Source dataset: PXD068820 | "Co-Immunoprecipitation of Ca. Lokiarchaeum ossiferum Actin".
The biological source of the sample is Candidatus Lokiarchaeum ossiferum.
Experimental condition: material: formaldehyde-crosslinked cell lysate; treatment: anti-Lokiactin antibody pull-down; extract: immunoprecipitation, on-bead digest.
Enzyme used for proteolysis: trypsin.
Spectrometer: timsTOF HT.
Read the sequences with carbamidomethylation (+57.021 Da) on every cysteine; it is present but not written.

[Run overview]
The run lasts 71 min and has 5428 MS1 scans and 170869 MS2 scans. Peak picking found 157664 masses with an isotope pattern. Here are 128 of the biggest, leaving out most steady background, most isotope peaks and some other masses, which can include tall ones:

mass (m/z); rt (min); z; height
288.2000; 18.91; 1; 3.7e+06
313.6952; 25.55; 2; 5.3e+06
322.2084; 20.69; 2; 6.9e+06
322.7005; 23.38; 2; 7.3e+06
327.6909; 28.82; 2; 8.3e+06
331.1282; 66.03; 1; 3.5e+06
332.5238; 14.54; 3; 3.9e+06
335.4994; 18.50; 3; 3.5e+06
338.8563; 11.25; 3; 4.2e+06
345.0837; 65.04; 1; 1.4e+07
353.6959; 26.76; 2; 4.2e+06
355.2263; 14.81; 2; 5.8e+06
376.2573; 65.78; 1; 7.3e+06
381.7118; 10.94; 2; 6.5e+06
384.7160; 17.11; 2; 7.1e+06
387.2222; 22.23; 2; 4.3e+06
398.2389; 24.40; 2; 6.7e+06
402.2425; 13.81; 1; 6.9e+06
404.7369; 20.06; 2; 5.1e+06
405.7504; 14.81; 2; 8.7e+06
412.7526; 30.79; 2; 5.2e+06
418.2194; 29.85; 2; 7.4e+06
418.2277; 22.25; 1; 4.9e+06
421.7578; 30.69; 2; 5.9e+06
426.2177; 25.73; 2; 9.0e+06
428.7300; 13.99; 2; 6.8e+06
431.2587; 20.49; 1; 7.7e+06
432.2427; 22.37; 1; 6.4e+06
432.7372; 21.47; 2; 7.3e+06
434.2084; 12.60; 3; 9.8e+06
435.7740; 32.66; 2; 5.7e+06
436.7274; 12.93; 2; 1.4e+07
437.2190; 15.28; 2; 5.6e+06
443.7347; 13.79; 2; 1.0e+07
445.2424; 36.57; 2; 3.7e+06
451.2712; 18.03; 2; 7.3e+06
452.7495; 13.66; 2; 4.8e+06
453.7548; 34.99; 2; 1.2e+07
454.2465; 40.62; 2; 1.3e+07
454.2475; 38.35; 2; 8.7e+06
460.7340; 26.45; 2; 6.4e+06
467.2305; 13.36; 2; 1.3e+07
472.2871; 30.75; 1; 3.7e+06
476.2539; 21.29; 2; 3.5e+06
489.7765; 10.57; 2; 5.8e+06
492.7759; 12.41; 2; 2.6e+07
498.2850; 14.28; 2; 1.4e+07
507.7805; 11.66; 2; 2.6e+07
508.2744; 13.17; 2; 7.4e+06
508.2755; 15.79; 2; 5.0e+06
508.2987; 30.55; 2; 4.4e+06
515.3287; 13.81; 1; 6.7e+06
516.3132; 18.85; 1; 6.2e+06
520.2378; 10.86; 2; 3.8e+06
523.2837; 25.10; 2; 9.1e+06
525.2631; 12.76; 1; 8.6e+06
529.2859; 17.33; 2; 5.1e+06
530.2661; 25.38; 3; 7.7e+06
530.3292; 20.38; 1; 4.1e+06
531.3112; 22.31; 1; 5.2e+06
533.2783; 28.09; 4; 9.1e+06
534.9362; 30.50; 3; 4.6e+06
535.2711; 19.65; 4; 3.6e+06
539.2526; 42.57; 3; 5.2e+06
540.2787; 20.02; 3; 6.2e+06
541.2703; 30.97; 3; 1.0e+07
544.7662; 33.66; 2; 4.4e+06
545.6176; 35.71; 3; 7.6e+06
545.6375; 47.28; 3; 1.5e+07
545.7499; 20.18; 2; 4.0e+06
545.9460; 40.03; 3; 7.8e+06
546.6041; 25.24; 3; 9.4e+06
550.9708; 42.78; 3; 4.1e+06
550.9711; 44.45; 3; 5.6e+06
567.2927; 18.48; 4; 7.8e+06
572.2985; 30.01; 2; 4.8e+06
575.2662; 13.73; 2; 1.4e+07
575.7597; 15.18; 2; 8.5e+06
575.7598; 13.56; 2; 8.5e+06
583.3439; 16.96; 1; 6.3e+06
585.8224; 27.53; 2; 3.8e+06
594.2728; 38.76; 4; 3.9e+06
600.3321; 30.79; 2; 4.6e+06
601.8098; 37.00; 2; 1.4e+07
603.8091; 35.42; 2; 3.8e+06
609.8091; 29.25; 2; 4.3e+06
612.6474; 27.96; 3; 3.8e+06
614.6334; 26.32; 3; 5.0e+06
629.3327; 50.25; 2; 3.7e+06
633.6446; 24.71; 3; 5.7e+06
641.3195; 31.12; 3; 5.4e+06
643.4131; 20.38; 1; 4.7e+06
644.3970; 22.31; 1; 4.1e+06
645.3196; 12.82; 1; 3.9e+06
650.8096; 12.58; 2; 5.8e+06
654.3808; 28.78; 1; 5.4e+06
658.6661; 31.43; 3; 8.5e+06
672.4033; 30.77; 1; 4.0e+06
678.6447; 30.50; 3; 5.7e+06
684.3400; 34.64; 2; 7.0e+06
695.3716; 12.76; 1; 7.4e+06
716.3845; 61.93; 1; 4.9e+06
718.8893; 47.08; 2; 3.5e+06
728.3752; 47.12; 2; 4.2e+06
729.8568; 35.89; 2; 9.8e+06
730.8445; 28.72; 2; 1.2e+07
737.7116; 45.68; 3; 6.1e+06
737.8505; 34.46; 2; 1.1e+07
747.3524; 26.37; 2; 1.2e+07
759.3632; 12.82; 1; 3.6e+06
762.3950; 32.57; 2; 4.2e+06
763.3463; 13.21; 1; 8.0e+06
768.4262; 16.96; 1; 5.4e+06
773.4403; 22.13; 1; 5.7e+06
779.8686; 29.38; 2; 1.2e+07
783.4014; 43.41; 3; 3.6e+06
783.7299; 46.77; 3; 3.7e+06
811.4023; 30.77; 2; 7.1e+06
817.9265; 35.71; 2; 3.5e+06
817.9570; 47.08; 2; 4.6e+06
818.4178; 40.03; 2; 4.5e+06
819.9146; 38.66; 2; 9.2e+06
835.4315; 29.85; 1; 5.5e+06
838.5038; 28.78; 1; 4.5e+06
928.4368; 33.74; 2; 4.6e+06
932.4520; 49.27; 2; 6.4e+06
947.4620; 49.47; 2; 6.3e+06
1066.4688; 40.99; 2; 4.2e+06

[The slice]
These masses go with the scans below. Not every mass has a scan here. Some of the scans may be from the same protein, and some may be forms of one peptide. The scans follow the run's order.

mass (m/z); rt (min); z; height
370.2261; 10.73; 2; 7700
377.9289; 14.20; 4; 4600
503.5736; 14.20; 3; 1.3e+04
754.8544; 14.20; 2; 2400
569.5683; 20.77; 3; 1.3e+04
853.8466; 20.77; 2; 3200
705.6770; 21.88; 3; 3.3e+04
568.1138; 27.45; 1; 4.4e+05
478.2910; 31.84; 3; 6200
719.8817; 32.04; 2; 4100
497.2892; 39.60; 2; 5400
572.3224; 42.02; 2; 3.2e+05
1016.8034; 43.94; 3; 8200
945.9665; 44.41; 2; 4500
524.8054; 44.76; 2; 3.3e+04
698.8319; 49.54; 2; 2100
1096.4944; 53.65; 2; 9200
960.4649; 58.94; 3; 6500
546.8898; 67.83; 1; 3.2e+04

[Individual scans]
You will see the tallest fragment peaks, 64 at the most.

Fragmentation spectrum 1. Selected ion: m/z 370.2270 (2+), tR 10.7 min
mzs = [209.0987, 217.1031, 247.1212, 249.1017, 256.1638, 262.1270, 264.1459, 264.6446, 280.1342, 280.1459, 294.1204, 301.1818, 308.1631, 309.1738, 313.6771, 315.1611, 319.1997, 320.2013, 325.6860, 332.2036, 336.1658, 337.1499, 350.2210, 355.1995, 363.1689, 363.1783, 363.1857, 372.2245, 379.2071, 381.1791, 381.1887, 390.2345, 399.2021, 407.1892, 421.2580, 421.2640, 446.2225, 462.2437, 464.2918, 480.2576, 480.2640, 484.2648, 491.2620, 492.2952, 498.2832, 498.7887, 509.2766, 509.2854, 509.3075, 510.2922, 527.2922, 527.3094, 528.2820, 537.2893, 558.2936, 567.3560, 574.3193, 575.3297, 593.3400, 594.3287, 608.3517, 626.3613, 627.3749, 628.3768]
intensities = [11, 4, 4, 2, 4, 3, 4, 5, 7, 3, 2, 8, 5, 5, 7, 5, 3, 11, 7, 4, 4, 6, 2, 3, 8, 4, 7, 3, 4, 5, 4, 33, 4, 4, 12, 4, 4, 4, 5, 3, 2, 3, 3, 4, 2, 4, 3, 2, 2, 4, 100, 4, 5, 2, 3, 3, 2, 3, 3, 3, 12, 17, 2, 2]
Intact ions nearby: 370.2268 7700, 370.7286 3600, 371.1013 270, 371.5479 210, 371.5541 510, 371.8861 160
Proposed peptides:
- LVHAATK | high
Labelled peaks: 264.1459 [y5^2+] | 301.1818 [y3-H2O] | 319.1997 [y3] | 332.2036 [b3-H2O] | 350.2210 [b3] | 372.2245 [y4-H2O] | 379.2071 [int. VHAA] | 381.1887 [int. HAAT] | 390.2345 [y4] | 421.2580 [b4] | 492.2952 [b5] | 509.2854 [y5-H2O] | 527.2922 [y5] | 575.3297 [b6-H2O] | 593.3400 [b6] | 608.3517 [y6-H2O] | 626.3613 [y6]

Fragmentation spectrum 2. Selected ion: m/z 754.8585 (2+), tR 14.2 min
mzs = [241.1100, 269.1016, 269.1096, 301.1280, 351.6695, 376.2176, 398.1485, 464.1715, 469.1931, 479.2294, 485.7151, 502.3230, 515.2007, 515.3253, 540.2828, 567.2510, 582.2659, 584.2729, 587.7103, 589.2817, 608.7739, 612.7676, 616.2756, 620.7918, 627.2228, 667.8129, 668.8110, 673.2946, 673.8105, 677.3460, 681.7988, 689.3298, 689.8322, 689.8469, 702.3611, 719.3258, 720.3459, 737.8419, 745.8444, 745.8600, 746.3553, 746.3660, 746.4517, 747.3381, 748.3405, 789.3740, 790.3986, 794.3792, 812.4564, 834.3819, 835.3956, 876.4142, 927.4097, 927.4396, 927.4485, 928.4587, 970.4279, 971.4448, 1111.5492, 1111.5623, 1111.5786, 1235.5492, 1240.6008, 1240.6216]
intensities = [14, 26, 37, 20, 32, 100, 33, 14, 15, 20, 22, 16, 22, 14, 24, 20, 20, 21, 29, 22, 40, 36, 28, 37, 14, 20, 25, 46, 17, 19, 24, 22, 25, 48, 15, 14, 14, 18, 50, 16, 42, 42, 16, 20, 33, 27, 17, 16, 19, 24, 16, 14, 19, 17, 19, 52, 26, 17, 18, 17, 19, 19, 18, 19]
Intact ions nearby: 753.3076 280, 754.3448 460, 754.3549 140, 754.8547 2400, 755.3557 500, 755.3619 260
Proposed peptides:
- MHEALHNHYTQK | high
Labelled peaks: 241.1100 [a2] | 269.1096 [b2] | 376.2176 [y3] | 398.1485 [b3] | 469.1931 [b4] | 485.7151 [b8^2+] | 567.2510 [b9^2+] | 582.2659 [b5] | 608.7739 [b10-H2O^2+] | 673.2946 [b11-NH3^2+] | 681.7988 [b11^2+] | 689.3298 [y11^2+] | 689.8322 [y11^2+ M+1] | 719.3258 [b6] | 745.8444 [precursor-H2O^2+] | 746.3553 [precursor-NH3^2+] | 790.3986 [y6] | 927.4396 [y7] | 970.4279 [b8] | 1111.5623 [y9] | 1240.6008 [y10]

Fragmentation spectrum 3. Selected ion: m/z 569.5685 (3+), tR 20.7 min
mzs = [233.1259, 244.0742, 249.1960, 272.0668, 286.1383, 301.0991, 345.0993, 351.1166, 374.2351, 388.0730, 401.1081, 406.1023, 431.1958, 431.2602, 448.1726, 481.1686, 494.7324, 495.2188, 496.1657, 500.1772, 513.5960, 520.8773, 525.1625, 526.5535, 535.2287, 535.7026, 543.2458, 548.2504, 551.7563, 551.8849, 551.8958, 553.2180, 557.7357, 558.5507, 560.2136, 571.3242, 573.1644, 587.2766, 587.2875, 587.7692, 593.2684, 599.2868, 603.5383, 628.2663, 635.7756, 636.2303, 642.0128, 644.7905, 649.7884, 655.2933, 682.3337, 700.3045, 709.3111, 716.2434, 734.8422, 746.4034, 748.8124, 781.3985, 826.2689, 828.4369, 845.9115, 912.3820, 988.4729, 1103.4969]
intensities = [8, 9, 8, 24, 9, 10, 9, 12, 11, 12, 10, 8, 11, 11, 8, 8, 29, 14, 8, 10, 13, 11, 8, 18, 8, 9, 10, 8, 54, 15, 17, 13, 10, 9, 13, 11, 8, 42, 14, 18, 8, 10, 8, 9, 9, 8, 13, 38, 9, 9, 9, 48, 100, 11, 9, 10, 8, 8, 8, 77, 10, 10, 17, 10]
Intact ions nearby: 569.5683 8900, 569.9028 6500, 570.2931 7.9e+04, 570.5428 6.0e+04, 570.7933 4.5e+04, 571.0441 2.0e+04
Proposed peptides:
- ECEDANCPYHGNIK | high
Labelled peaks: 272.0668 [b2-H2O] | 374.2351 [y3] | 401.1081 [b3-H2O] | 431.2602 [y4] | 494.7324 [y8^2+] | 526.5535 [y13^3+] | 543.2458 [y9-NH3^2+] | 551.7563 [y9^2+] | 587.2766 [y10^2+] | 644.7905 [y11^2+] | 682.3337 [int. PYHGNI] | 700.3045 [y12-H2O^2+] | 709.3111 [y12^2+] | 828.4369 [y7] | 988.4729 [y8]

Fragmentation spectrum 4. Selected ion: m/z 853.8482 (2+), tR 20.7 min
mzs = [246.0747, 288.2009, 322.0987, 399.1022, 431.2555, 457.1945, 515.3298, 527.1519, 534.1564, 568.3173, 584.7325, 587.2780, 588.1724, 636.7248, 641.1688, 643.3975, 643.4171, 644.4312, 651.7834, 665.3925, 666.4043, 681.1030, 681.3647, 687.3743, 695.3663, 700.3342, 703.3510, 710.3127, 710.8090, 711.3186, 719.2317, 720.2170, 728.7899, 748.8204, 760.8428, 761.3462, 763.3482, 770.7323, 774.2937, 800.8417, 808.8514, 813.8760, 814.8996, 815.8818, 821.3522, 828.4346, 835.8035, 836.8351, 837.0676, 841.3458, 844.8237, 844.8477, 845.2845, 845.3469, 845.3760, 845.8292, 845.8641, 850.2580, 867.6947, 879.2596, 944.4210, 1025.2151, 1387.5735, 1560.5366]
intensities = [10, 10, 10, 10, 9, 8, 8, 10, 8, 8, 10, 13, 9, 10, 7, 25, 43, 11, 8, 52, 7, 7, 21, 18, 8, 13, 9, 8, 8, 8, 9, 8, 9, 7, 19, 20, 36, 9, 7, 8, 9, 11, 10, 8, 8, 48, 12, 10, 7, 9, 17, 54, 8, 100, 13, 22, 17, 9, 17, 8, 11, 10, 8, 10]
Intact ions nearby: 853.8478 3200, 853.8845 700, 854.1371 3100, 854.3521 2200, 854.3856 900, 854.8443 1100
The same neutral mass as scan 3, at another charge and at about the same time. Shared peaks include scan 3's y4, y7 and y10^2+.
Proposed peptides:
- ECEDANCPYHGNIK | fairly high
Labelled peaks: 431.2555 [y4] | 534.1564 [b4] | 568.3173 [y5] | 587.2780 [y10^2+] | 719.2317 [b6] | 828.4346 [y7] | 844.8477 [precursor-H2O^2+] | 845.3469 [precursor-NH3^2+] | 879.2596 [b7]

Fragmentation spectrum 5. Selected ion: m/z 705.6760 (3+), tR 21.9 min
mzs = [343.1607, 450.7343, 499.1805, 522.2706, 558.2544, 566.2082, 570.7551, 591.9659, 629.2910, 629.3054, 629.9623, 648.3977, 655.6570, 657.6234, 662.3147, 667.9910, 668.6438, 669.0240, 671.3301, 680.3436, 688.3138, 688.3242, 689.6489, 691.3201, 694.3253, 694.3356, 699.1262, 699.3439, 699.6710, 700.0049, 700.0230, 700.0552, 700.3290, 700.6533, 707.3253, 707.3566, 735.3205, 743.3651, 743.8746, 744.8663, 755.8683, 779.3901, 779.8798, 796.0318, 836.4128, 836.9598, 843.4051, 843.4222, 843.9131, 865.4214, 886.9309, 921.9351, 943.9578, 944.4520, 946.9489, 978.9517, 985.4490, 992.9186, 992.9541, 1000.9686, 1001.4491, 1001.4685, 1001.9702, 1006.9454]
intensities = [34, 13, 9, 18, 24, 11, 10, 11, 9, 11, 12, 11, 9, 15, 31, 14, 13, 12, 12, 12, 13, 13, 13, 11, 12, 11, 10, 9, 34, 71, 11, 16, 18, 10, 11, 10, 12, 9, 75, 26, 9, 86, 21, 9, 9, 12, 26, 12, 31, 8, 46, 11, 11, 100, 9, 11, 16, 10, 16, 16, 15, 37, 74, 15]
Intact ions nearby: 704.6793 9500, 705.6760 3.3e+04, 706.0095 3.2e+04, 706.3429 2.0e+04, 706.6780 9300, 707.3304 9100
Proposed peptides: no peptide assigned

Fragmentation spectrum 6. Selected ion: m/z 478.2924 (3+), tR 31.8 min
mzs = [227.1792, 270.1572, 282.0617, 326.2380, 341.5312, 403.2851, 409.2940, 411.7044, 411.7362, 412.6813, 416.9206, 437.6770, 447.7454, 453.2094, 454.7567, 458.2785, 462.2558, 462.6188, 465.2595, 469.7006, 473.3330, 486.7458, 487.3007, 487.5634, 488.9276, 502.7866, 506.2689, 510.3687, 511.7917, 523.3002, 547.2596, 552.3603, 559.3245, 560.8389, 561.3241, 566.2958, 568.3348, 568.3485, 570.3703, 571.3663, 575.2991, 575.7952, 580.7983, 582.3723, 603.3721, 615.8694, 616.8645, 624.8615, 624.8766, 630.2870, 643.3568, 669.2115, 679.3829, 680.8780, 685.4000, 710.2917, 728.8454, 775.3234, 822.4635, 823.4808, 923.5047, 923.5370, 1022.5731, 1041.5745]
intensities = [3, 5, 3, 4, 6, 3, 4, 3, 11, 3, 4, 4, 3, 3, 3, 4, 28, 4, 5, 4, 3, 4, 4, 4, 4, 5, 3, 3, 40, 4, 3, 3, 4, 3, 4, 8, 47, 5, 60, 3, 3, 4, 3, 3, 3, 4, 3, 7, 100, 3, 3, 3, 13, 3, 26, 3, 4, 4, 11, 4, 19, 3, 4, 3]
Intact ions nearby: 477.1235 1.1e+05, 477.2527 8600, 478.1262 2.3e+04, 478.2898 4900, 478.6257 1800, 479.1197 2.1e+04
Proposed peptides:
- ALLIVTHDPAVRK | high
Labelled peaks: 411.7362 [y7^2+] | 416.9206 [y11^3+] | 453.2094 [int. VTHD] | 462.2558 [y8^2+] | 502.7866 [y9-H2O^2+] | 510.3687 [b5] | 511.7917 [y9^2+] | 559.3245 [y10-H2O^2+] | 568.3348 [y10^2+] | 570.3703 [y5] | 615.8694 [y11-H2O^2+] | 624.8766 [y11^2+] | 685.4000 [y6] | 822.4635 [y7] | 923.5047 [y8] | 1022.5731 [y9]

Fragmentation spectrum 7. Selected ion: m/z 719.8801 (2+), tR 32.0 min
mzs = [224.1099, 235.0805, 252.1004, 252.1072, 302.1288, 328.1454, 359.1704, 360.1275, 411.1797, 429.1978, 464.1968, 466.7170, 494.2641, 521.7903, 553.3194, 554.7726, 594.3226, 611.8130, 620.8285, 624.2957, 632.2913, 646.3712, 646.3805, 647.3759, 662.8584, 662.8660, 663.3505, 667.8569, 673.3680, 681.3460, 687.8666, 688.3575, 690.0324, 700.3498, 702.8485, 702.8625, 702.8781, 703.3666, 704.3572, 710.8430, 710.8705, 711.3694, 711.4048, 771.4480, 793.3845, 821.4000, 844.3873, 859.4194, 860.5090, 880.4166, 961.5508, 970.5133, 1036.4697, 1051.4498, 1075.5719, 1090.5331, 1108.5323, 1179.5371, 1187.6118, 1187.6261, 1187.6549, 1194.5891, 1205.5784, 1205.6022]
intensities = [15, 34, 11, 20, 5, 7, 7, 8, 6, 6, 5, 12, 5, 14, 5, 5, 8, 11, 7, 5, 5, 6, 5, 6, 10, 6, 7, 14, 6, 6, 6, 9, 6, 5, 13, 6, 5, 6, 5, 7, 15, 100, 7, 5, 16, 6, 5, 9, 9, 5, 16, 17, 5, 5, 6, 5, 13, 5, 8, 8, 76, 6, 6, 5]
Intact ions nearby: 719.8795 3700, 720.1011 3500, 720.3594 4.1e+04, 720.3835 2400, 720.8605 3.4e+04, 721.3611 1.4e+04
Proposed peptides:
- NHPETTISVEIAK | high
Labelled peaks: 224.1099 [a2] | 235.0805 [b2-NH3] | 252.1072 [b2] | 429.1978 [int. PETT] | 554.7726 [b10^2+] | 594.3226 [y11^2+] | 646.3805 [y6] | 662.8584 [y12^2+] | 710.8705 [precursor-H2O^2+] | 711.3694 [precursor-NH3^2+] | 793.3845 [b7] | 860.5090 [y8] | 880.4166 [b8] | 961.5508 [y9] | 1090.5331 [b10-H2O] | 1108.5323 [b10] | 1187.6549 [y11]

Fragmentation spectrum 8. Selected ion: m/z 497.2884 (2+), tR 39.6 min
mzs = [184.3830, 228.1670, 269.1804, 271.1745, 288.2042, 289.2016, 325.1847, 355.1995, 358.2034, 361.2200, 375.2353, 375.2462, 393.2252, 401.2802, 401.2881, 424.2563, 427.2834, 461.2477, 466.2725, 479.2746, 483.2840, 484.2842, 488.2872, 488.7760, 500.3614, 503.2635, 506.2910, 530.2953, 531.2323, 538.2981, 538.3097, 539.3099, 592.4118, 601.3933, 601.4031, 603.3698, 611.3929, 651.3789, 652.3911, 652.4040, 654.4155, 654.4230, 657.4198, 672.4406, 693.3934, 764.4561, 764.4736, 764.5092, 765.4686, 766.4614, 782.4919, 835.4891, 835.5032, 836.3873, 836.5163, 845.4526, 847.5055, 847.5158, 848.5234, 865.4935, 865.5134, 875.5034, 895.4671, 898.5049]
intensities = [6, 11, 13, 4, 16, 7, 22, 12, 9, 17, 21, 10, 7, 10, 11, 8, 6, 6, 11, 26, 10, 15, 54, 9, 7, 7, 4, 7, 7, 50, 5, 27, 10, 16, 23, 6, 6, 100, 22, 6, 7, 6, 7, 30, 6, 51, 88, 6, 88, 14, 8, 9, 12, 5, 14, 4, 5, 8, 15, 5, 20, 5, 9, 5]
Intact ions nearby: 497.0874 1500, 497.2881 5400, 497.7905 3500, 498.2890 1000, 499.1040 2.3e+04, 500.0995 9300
Proposed peptides:
- QTLLYSIR | high
Labelled peaks: 271.1745 [y2-NH3] | 288.2042 [y2] | 325.1847 [b3-H2O] | 358.2034 [y3-NH3] | 375.2353 [y3] | 424.2563 [y7-H2O^2+] | 488.2872 [precursor-H2O^2+] | 488.7760 [precursor-NH3^2+] | 538.2981 [y4] | 651.3789 [y5] | 764.4736 [y6] | 847.5055 [y7-H2O] | 865.5134 [y7]

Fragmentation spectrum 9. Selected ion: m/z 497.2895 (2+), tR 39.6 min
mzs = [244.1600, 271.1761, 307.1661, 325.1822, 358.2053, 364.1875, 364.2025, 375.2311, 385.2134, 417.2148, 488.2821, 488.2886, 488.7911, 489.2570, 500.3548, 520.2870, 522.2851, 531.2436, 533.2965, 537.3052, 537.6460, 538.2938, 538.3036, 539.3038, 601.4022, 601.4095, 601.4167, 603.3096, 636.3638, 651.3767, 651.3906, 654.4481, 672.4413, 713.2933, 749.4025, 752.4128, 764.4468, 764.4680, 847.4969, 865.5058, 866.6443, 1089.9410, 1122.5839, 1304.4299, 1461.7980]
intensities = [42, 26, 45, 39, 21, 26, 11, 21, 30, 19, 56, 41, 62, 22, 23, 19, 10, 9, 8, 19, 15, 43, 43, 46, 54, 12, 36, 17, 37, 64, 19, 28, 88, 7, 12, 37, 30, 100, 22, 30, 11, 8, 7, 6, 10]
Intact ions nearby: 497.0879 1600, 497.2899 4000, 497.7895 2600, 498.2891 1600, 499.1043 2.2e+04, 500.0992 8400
The same precursor as scan 8 and at about the same time. Recurring here: scan 8's y3, y4, y5 and y7.
Proposed peptides:
- QTLLYSIR | high
Labelled peaks: 271.1761 [y2-NH3] | 325.1822 [b3-H2O] | 358.2053 [y3-NH3] | 375.2311 [y3] | 488.2821 [precursor-H2O^2+] | 520.2870 [y4-H2O] | 538.2938 [y4] | 651.3767 [y5] | 847.4969 [y7-H2O] | 865.5058 [y7]

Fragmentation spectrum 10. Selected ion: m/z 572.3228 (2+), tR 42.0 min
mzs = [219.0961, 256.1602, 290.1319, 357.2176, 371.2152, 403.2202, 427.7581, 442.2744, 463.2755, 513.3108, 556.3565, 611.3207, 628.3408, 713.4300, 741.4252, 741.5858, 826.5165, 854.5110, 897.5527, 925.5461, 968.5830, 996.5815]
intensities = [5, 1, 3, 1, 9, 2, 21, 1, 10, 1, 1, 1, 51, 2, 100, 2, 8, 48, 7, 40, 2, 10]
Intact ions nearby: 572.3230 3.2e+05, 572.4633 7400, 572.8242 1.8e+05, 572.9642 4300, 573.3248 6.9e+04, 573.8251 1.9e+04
Proposed peptides:
- RLTAADIIAAE | high
Labelled peaks: 219.0961 [y2] | 290.1319 [y3] | 371.2152 [b7^2+] | 403.2202 [y4] | 427.7581 [b8^2+] | 442.2744 [b4] | 463.2755 [b9^2+] | 513.3108 [b5] | 611.3207 [b6-NH3] | 628.3408 [b6] | 713.4300 [a7] | 741.4252 [b7] | 826.5165 [a8] | 854.5110 [b8] | 897.5527 [a9] | 925.5461 [b9] | 968.5830 [a10] | 996.5815 [b10]

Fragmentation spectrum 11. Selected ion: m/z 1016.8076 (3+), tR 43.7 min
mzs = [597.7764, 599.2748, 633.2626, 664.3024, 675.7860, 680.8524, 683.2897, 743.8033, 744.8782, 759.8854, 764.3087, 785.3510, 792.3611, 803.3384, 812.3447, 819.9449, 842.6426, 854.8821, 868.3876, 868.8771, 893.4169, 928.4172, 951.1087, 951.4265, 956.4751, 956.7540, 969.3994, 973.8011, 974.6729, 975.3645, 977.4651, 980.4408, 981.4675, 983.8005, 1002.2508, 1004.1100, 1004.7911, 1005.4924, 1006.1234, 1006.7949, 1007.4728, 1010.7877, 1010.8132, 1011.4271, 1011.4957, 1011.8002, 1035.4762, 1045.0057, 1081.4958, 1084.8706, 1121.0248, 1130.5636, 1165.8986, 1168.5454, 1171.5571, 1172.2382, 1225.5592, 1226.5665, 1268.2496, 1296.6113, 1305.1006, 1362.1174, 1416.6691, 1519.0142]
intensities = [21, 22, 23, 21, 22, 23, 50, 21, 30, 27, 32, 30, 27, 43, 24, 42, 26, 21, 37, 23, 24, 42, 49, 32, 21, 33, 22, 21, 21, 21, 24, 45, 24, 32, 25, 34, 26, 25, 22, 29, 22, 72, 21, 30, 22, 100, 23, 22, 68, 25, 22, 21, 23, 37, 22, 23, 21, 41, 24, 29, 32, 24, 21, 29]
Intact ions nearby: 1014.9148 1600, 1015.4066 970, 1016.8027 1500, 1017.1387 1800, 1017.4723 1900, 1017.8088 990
Proposed peptides: unidentified

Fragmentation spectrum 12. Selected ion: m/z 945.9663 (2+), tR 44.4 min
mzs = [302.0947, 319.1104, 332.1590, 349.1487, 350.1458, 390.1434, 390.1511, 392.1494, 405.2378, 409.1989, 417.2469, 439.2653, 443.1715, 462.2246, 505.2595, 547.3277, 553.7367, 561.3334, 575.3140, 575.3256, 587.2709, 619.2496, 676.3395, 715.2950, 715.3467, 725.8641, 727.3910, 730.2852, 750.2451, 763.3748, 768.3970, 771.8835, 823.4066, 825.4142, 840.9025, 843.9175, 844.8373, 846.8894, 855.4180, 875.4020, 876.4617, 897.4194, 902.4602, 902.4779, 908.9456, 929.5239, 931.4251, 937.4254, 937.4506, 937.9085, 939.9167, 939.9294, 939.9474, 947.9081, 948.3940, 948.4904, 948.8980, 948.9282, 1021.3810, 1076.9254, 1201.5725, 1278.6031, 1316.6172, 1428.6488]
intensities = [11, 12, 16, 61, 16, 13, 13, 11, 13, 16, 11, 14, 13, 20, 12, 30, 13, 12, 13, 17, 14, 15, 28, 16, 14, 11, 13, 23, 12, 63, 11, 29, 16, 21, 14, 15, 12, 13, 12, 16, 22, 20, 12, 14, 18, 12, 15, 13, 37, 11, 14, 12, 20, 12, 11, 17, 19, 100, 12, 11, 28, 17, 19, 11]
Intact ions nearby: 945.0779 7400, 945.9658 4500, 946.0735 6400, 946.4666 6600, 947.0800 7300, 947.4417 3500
Proposed peptides:
- ANYLIDGENNQELELR | fairly high
Labelled peaks: 302.0947 [int. DGE] | 349.1487 [b3] | 417.2469 [y3] | 462.2246 [b4] | 505.2595 [int. YLID] | 575.3140 [b5] | 715.3467 [y12^2+] | 763.3748 [y13-NH3^2+] | 771.8835 [y13^2+] | 937.4506 [precursor-NH3^2+] | 1201.5725 [y10] | 1316.6172 [y11]

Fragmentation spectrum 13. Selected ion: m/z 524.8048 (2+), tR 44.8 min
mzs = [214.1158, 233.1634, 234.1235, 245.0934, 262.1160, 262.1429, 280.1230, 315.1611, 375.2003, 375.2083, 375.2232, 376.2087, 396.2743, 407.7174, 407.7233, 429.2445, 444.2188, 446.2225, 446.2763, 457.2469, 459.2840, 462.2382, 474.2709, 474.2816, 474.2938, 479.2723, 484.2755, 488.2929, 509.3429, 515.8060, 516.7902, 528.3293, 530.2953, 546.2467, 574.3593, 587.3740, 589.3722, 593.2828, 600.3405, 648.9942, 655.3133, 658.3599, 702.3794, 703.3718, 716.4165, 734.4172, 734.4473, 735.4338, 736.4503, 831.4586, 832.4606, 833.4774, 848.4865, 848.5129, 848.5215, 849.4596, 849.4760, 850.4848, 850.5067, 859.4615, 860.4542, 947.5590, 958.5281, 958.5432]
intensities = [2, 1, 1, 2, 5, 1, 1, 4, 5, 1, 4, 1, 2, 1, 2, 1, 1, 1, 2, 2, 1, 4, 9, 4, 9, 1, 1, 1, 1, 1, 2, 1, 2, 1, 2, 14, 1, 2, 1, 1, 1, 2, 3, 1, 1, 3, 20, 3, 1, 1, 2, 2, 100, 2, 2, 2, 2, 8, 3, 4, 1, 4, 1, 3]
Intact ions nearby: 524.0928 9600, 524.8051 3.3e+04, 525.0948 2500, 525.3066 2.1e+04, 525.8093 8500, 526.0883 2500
Proposed peptides:
- TVNFIVIDK | high
Labelled peaks: 262.1429 [y2] | 315.1611 [b3] | 375.2003 [int. NFI] | 375.2232 [y3] | 444.2188 [b4-H2O] | 462.2382 [b4] | 474.2709 [int. VNFI] | 474.2816 [y8^2+] | 474.2938 [y4] | 515.8060 [precursor-H2O^2+] | 587.3740 [y5] | 734.4473 [y6] | 831.4586 [y7-NH3] | 848.4865 [y7] | 947.5590 [y8]

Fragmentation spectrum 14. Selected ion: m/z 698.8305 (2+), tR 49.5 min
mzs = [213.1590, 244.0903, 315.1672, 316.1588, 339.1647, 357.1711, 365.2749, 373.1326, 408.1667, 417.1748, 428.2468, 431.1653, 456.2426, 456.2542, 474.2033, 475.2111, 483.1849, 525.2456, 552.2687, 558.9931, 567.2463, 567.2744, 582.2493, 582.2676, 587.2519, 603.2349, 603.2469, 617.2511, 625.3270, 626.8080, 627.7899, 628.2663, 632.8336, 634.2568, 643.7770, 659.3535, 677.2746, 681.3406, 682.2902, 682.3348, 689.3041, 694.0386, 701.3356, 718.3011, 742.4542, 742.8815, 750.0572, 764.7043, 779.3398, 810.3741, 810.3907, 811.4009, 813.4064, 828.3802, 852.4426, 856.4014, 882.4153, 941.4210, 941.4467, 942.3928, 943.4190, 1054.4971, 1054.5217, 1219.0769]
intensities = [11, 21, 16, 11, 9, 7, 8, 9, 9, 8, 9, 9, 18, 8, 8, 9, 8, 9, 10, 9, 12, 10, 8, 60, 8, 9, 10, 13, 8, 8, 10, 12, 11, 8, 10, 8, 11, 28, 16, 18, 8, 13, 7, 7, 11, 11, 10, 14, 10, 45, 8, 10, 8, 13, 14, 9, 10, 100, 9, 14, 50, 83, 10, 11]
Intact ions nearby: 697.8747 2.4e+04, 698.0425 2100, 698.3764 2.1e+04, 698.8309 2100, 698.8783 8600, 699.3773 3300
Proposed peptides:
- AGDVIMEVGCAFK | high
Labelled peaks: 244.0903 [b3] | 417.1748 [int. MEVG] | 428.2468 [a5] | 456.2426 [b5] | 525.2456 [y4] | 582.2676 [y5] | 681.3406 [y6] | 810.3741 [y7] | 941.4210 [y8] | 1054.4971 [y9]

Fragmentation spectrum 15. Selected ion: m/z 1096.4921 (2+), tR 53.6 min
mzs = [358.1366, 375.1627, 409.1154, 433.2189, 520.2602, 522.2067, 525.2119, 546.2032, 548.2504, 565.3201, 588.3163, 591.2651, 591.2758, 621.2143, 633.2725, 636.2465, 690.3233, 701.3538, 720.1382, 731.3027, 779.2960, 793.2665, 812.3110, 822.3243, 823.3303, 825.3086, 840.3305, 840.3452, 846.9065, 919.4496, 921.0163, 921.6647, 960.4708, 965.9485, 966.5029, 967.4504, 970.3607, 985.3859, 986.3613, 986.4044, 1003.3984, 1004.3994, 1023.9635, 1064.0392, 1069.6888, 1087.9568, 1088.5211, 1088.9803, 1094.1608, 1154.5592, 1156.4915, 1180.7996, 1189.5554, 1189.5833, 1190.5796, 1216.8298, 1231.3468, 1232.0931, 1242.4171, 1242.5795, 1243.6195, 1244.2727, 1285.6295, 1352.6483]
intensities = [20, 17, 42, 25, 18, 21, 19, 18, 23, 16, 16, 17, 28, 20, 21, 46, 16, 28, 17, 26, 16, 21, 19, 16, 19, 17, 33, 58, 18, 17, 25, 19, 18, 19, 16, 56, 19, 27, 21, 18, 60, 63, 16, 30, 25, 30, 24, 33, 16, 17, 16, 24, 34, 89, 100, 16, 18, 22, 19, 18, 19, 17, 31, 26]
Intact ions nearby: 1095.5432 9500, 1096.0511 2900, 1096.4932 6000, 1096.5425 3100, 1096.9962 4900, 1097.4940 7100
Proposed peptides:
- TCM(+15.99)INGFYPSDISVEWEK | medium
Labelled peaks: 409.1154 [b3] | 522.2067 [b4] | 591.2758 [y4] | 636.2465 [b5] | 822.3243 [b7-H2O] | 840.3452 [b7] | 965.9485 [y16^2+] | 985.3859 [b8-H2O] | 986.3613 [b8-NH3] | 1003.3984 [b8] | 1004.3994 [b8 M+1] | 1087.9568 [precursor-NH3^2+] | 1189.5833 [y10] | 1190.5796 [y10 M+1] | 1352.6483 [y11]

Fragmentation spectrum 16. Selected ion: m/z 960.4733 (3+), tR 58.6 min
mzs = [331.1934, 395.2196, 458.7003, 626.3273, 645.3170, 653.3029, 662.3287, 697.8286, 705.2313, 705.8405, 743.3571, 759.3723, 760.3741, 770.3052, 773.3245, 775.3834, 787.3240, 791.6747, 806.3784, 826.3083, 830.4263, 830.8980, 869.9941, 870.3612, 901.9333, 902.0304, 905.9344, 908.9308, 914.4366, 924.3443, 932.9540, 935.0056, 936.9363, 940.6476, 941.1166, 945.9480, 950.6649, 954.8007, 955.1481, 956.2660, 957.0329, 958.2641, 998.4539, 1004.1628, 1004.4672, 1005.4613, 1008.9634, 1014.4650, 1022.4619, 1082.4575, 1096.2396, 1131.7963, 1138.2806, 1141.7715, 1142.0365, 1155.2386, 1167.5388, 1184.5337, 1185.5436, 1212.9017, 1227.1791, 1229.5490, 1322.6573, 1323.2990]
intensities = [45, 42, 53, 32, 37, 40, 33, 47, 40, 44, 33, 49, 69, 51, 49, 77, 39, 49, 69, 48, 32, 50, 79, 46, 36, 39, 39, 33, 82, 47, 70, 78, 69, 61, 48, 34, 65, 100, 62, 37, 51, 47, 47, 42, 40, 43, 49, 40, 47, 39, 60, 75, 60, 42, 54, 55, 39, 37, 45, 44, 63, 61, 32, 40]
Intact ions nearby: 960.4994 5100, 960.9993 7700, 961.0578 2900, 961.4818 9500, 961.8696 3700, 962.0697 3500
Proposed peptides:
- VVVDVSQDDPEVQFTWYINNEQVR | low
Labelled peaks: 653.3029 [y10-NH3^2+] | 759.3723 [y6] | 954.8007 [precursor-NH3^3+] | 1184.5337 [y19^2+] | 1322.6573 [y10]

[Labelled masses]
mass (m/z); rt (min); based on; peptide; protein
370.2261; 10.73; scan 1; LVHAATK; Uncharacterized protein (A0ABY6HSZ7)
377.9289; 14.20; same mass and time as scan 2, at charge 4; MHEALHNHYTQK; -
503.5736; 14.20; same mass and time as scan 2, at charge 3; MHEALHNHYTQK; -
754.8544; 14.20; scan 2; MHEALHNHYTQK; -
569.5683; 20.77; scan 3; ECEDANCPYHGNIK; rps17
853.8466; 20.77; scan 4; ECEDANCPYHGNIK; rps17
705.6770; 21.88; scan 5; unknown; -
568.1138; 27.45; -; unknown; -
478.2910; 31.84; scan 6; ALLIVTHDPAVRK; Vitamin B12 import ATP-binding protein BtuD (A0ABY6HP87)
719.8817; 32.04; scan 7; NHPETTISVEIAK; Peptidase T (A0ABY6HLJ0)
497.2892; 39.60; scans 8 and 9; QTLLYSIR; LURP-one-related family protein (A0ABY6HQ68)
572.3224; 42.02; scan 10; RLTAADIIAAE; Transcription factor CBF/NF-Y/archaeal histone domain-containing protein (A0ABY6HSR9)
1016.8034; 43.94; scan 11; unknown; -
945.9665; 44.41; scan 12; ANYLIDGENNQELELR; LURP-one-related family protein (A0ABY6HQ68)
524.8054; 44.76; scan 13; TVNFIVIDK; rps17
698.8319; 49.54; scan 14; AGDVIMEVGCAFK; 50S ribosomal protein L10e (A0ABY6HMU7)
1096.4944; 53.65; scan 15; TCM(+15.99)INGFYPSDISVEWEK (uncertain); -
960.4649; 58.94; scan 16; VVVDVSQDDPEVQFTWYINNEQVR (uncertain); -
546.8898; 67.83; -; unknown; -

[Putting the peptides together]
- Scans 3, 4 and 13: 2 peptides of Small ribosomal subunit protein uS17 (rps17, A0ABY6HUU1). These scans cover residues 19-32 and 101-109 of its 114 residues.
- Scans 8, 9 and 12: 2 peptides of LURP-one-related family protein (NEF87_001768, A0ABY6HQ68). These scans cover residues 51-58 and 93-108 of its 189 residues.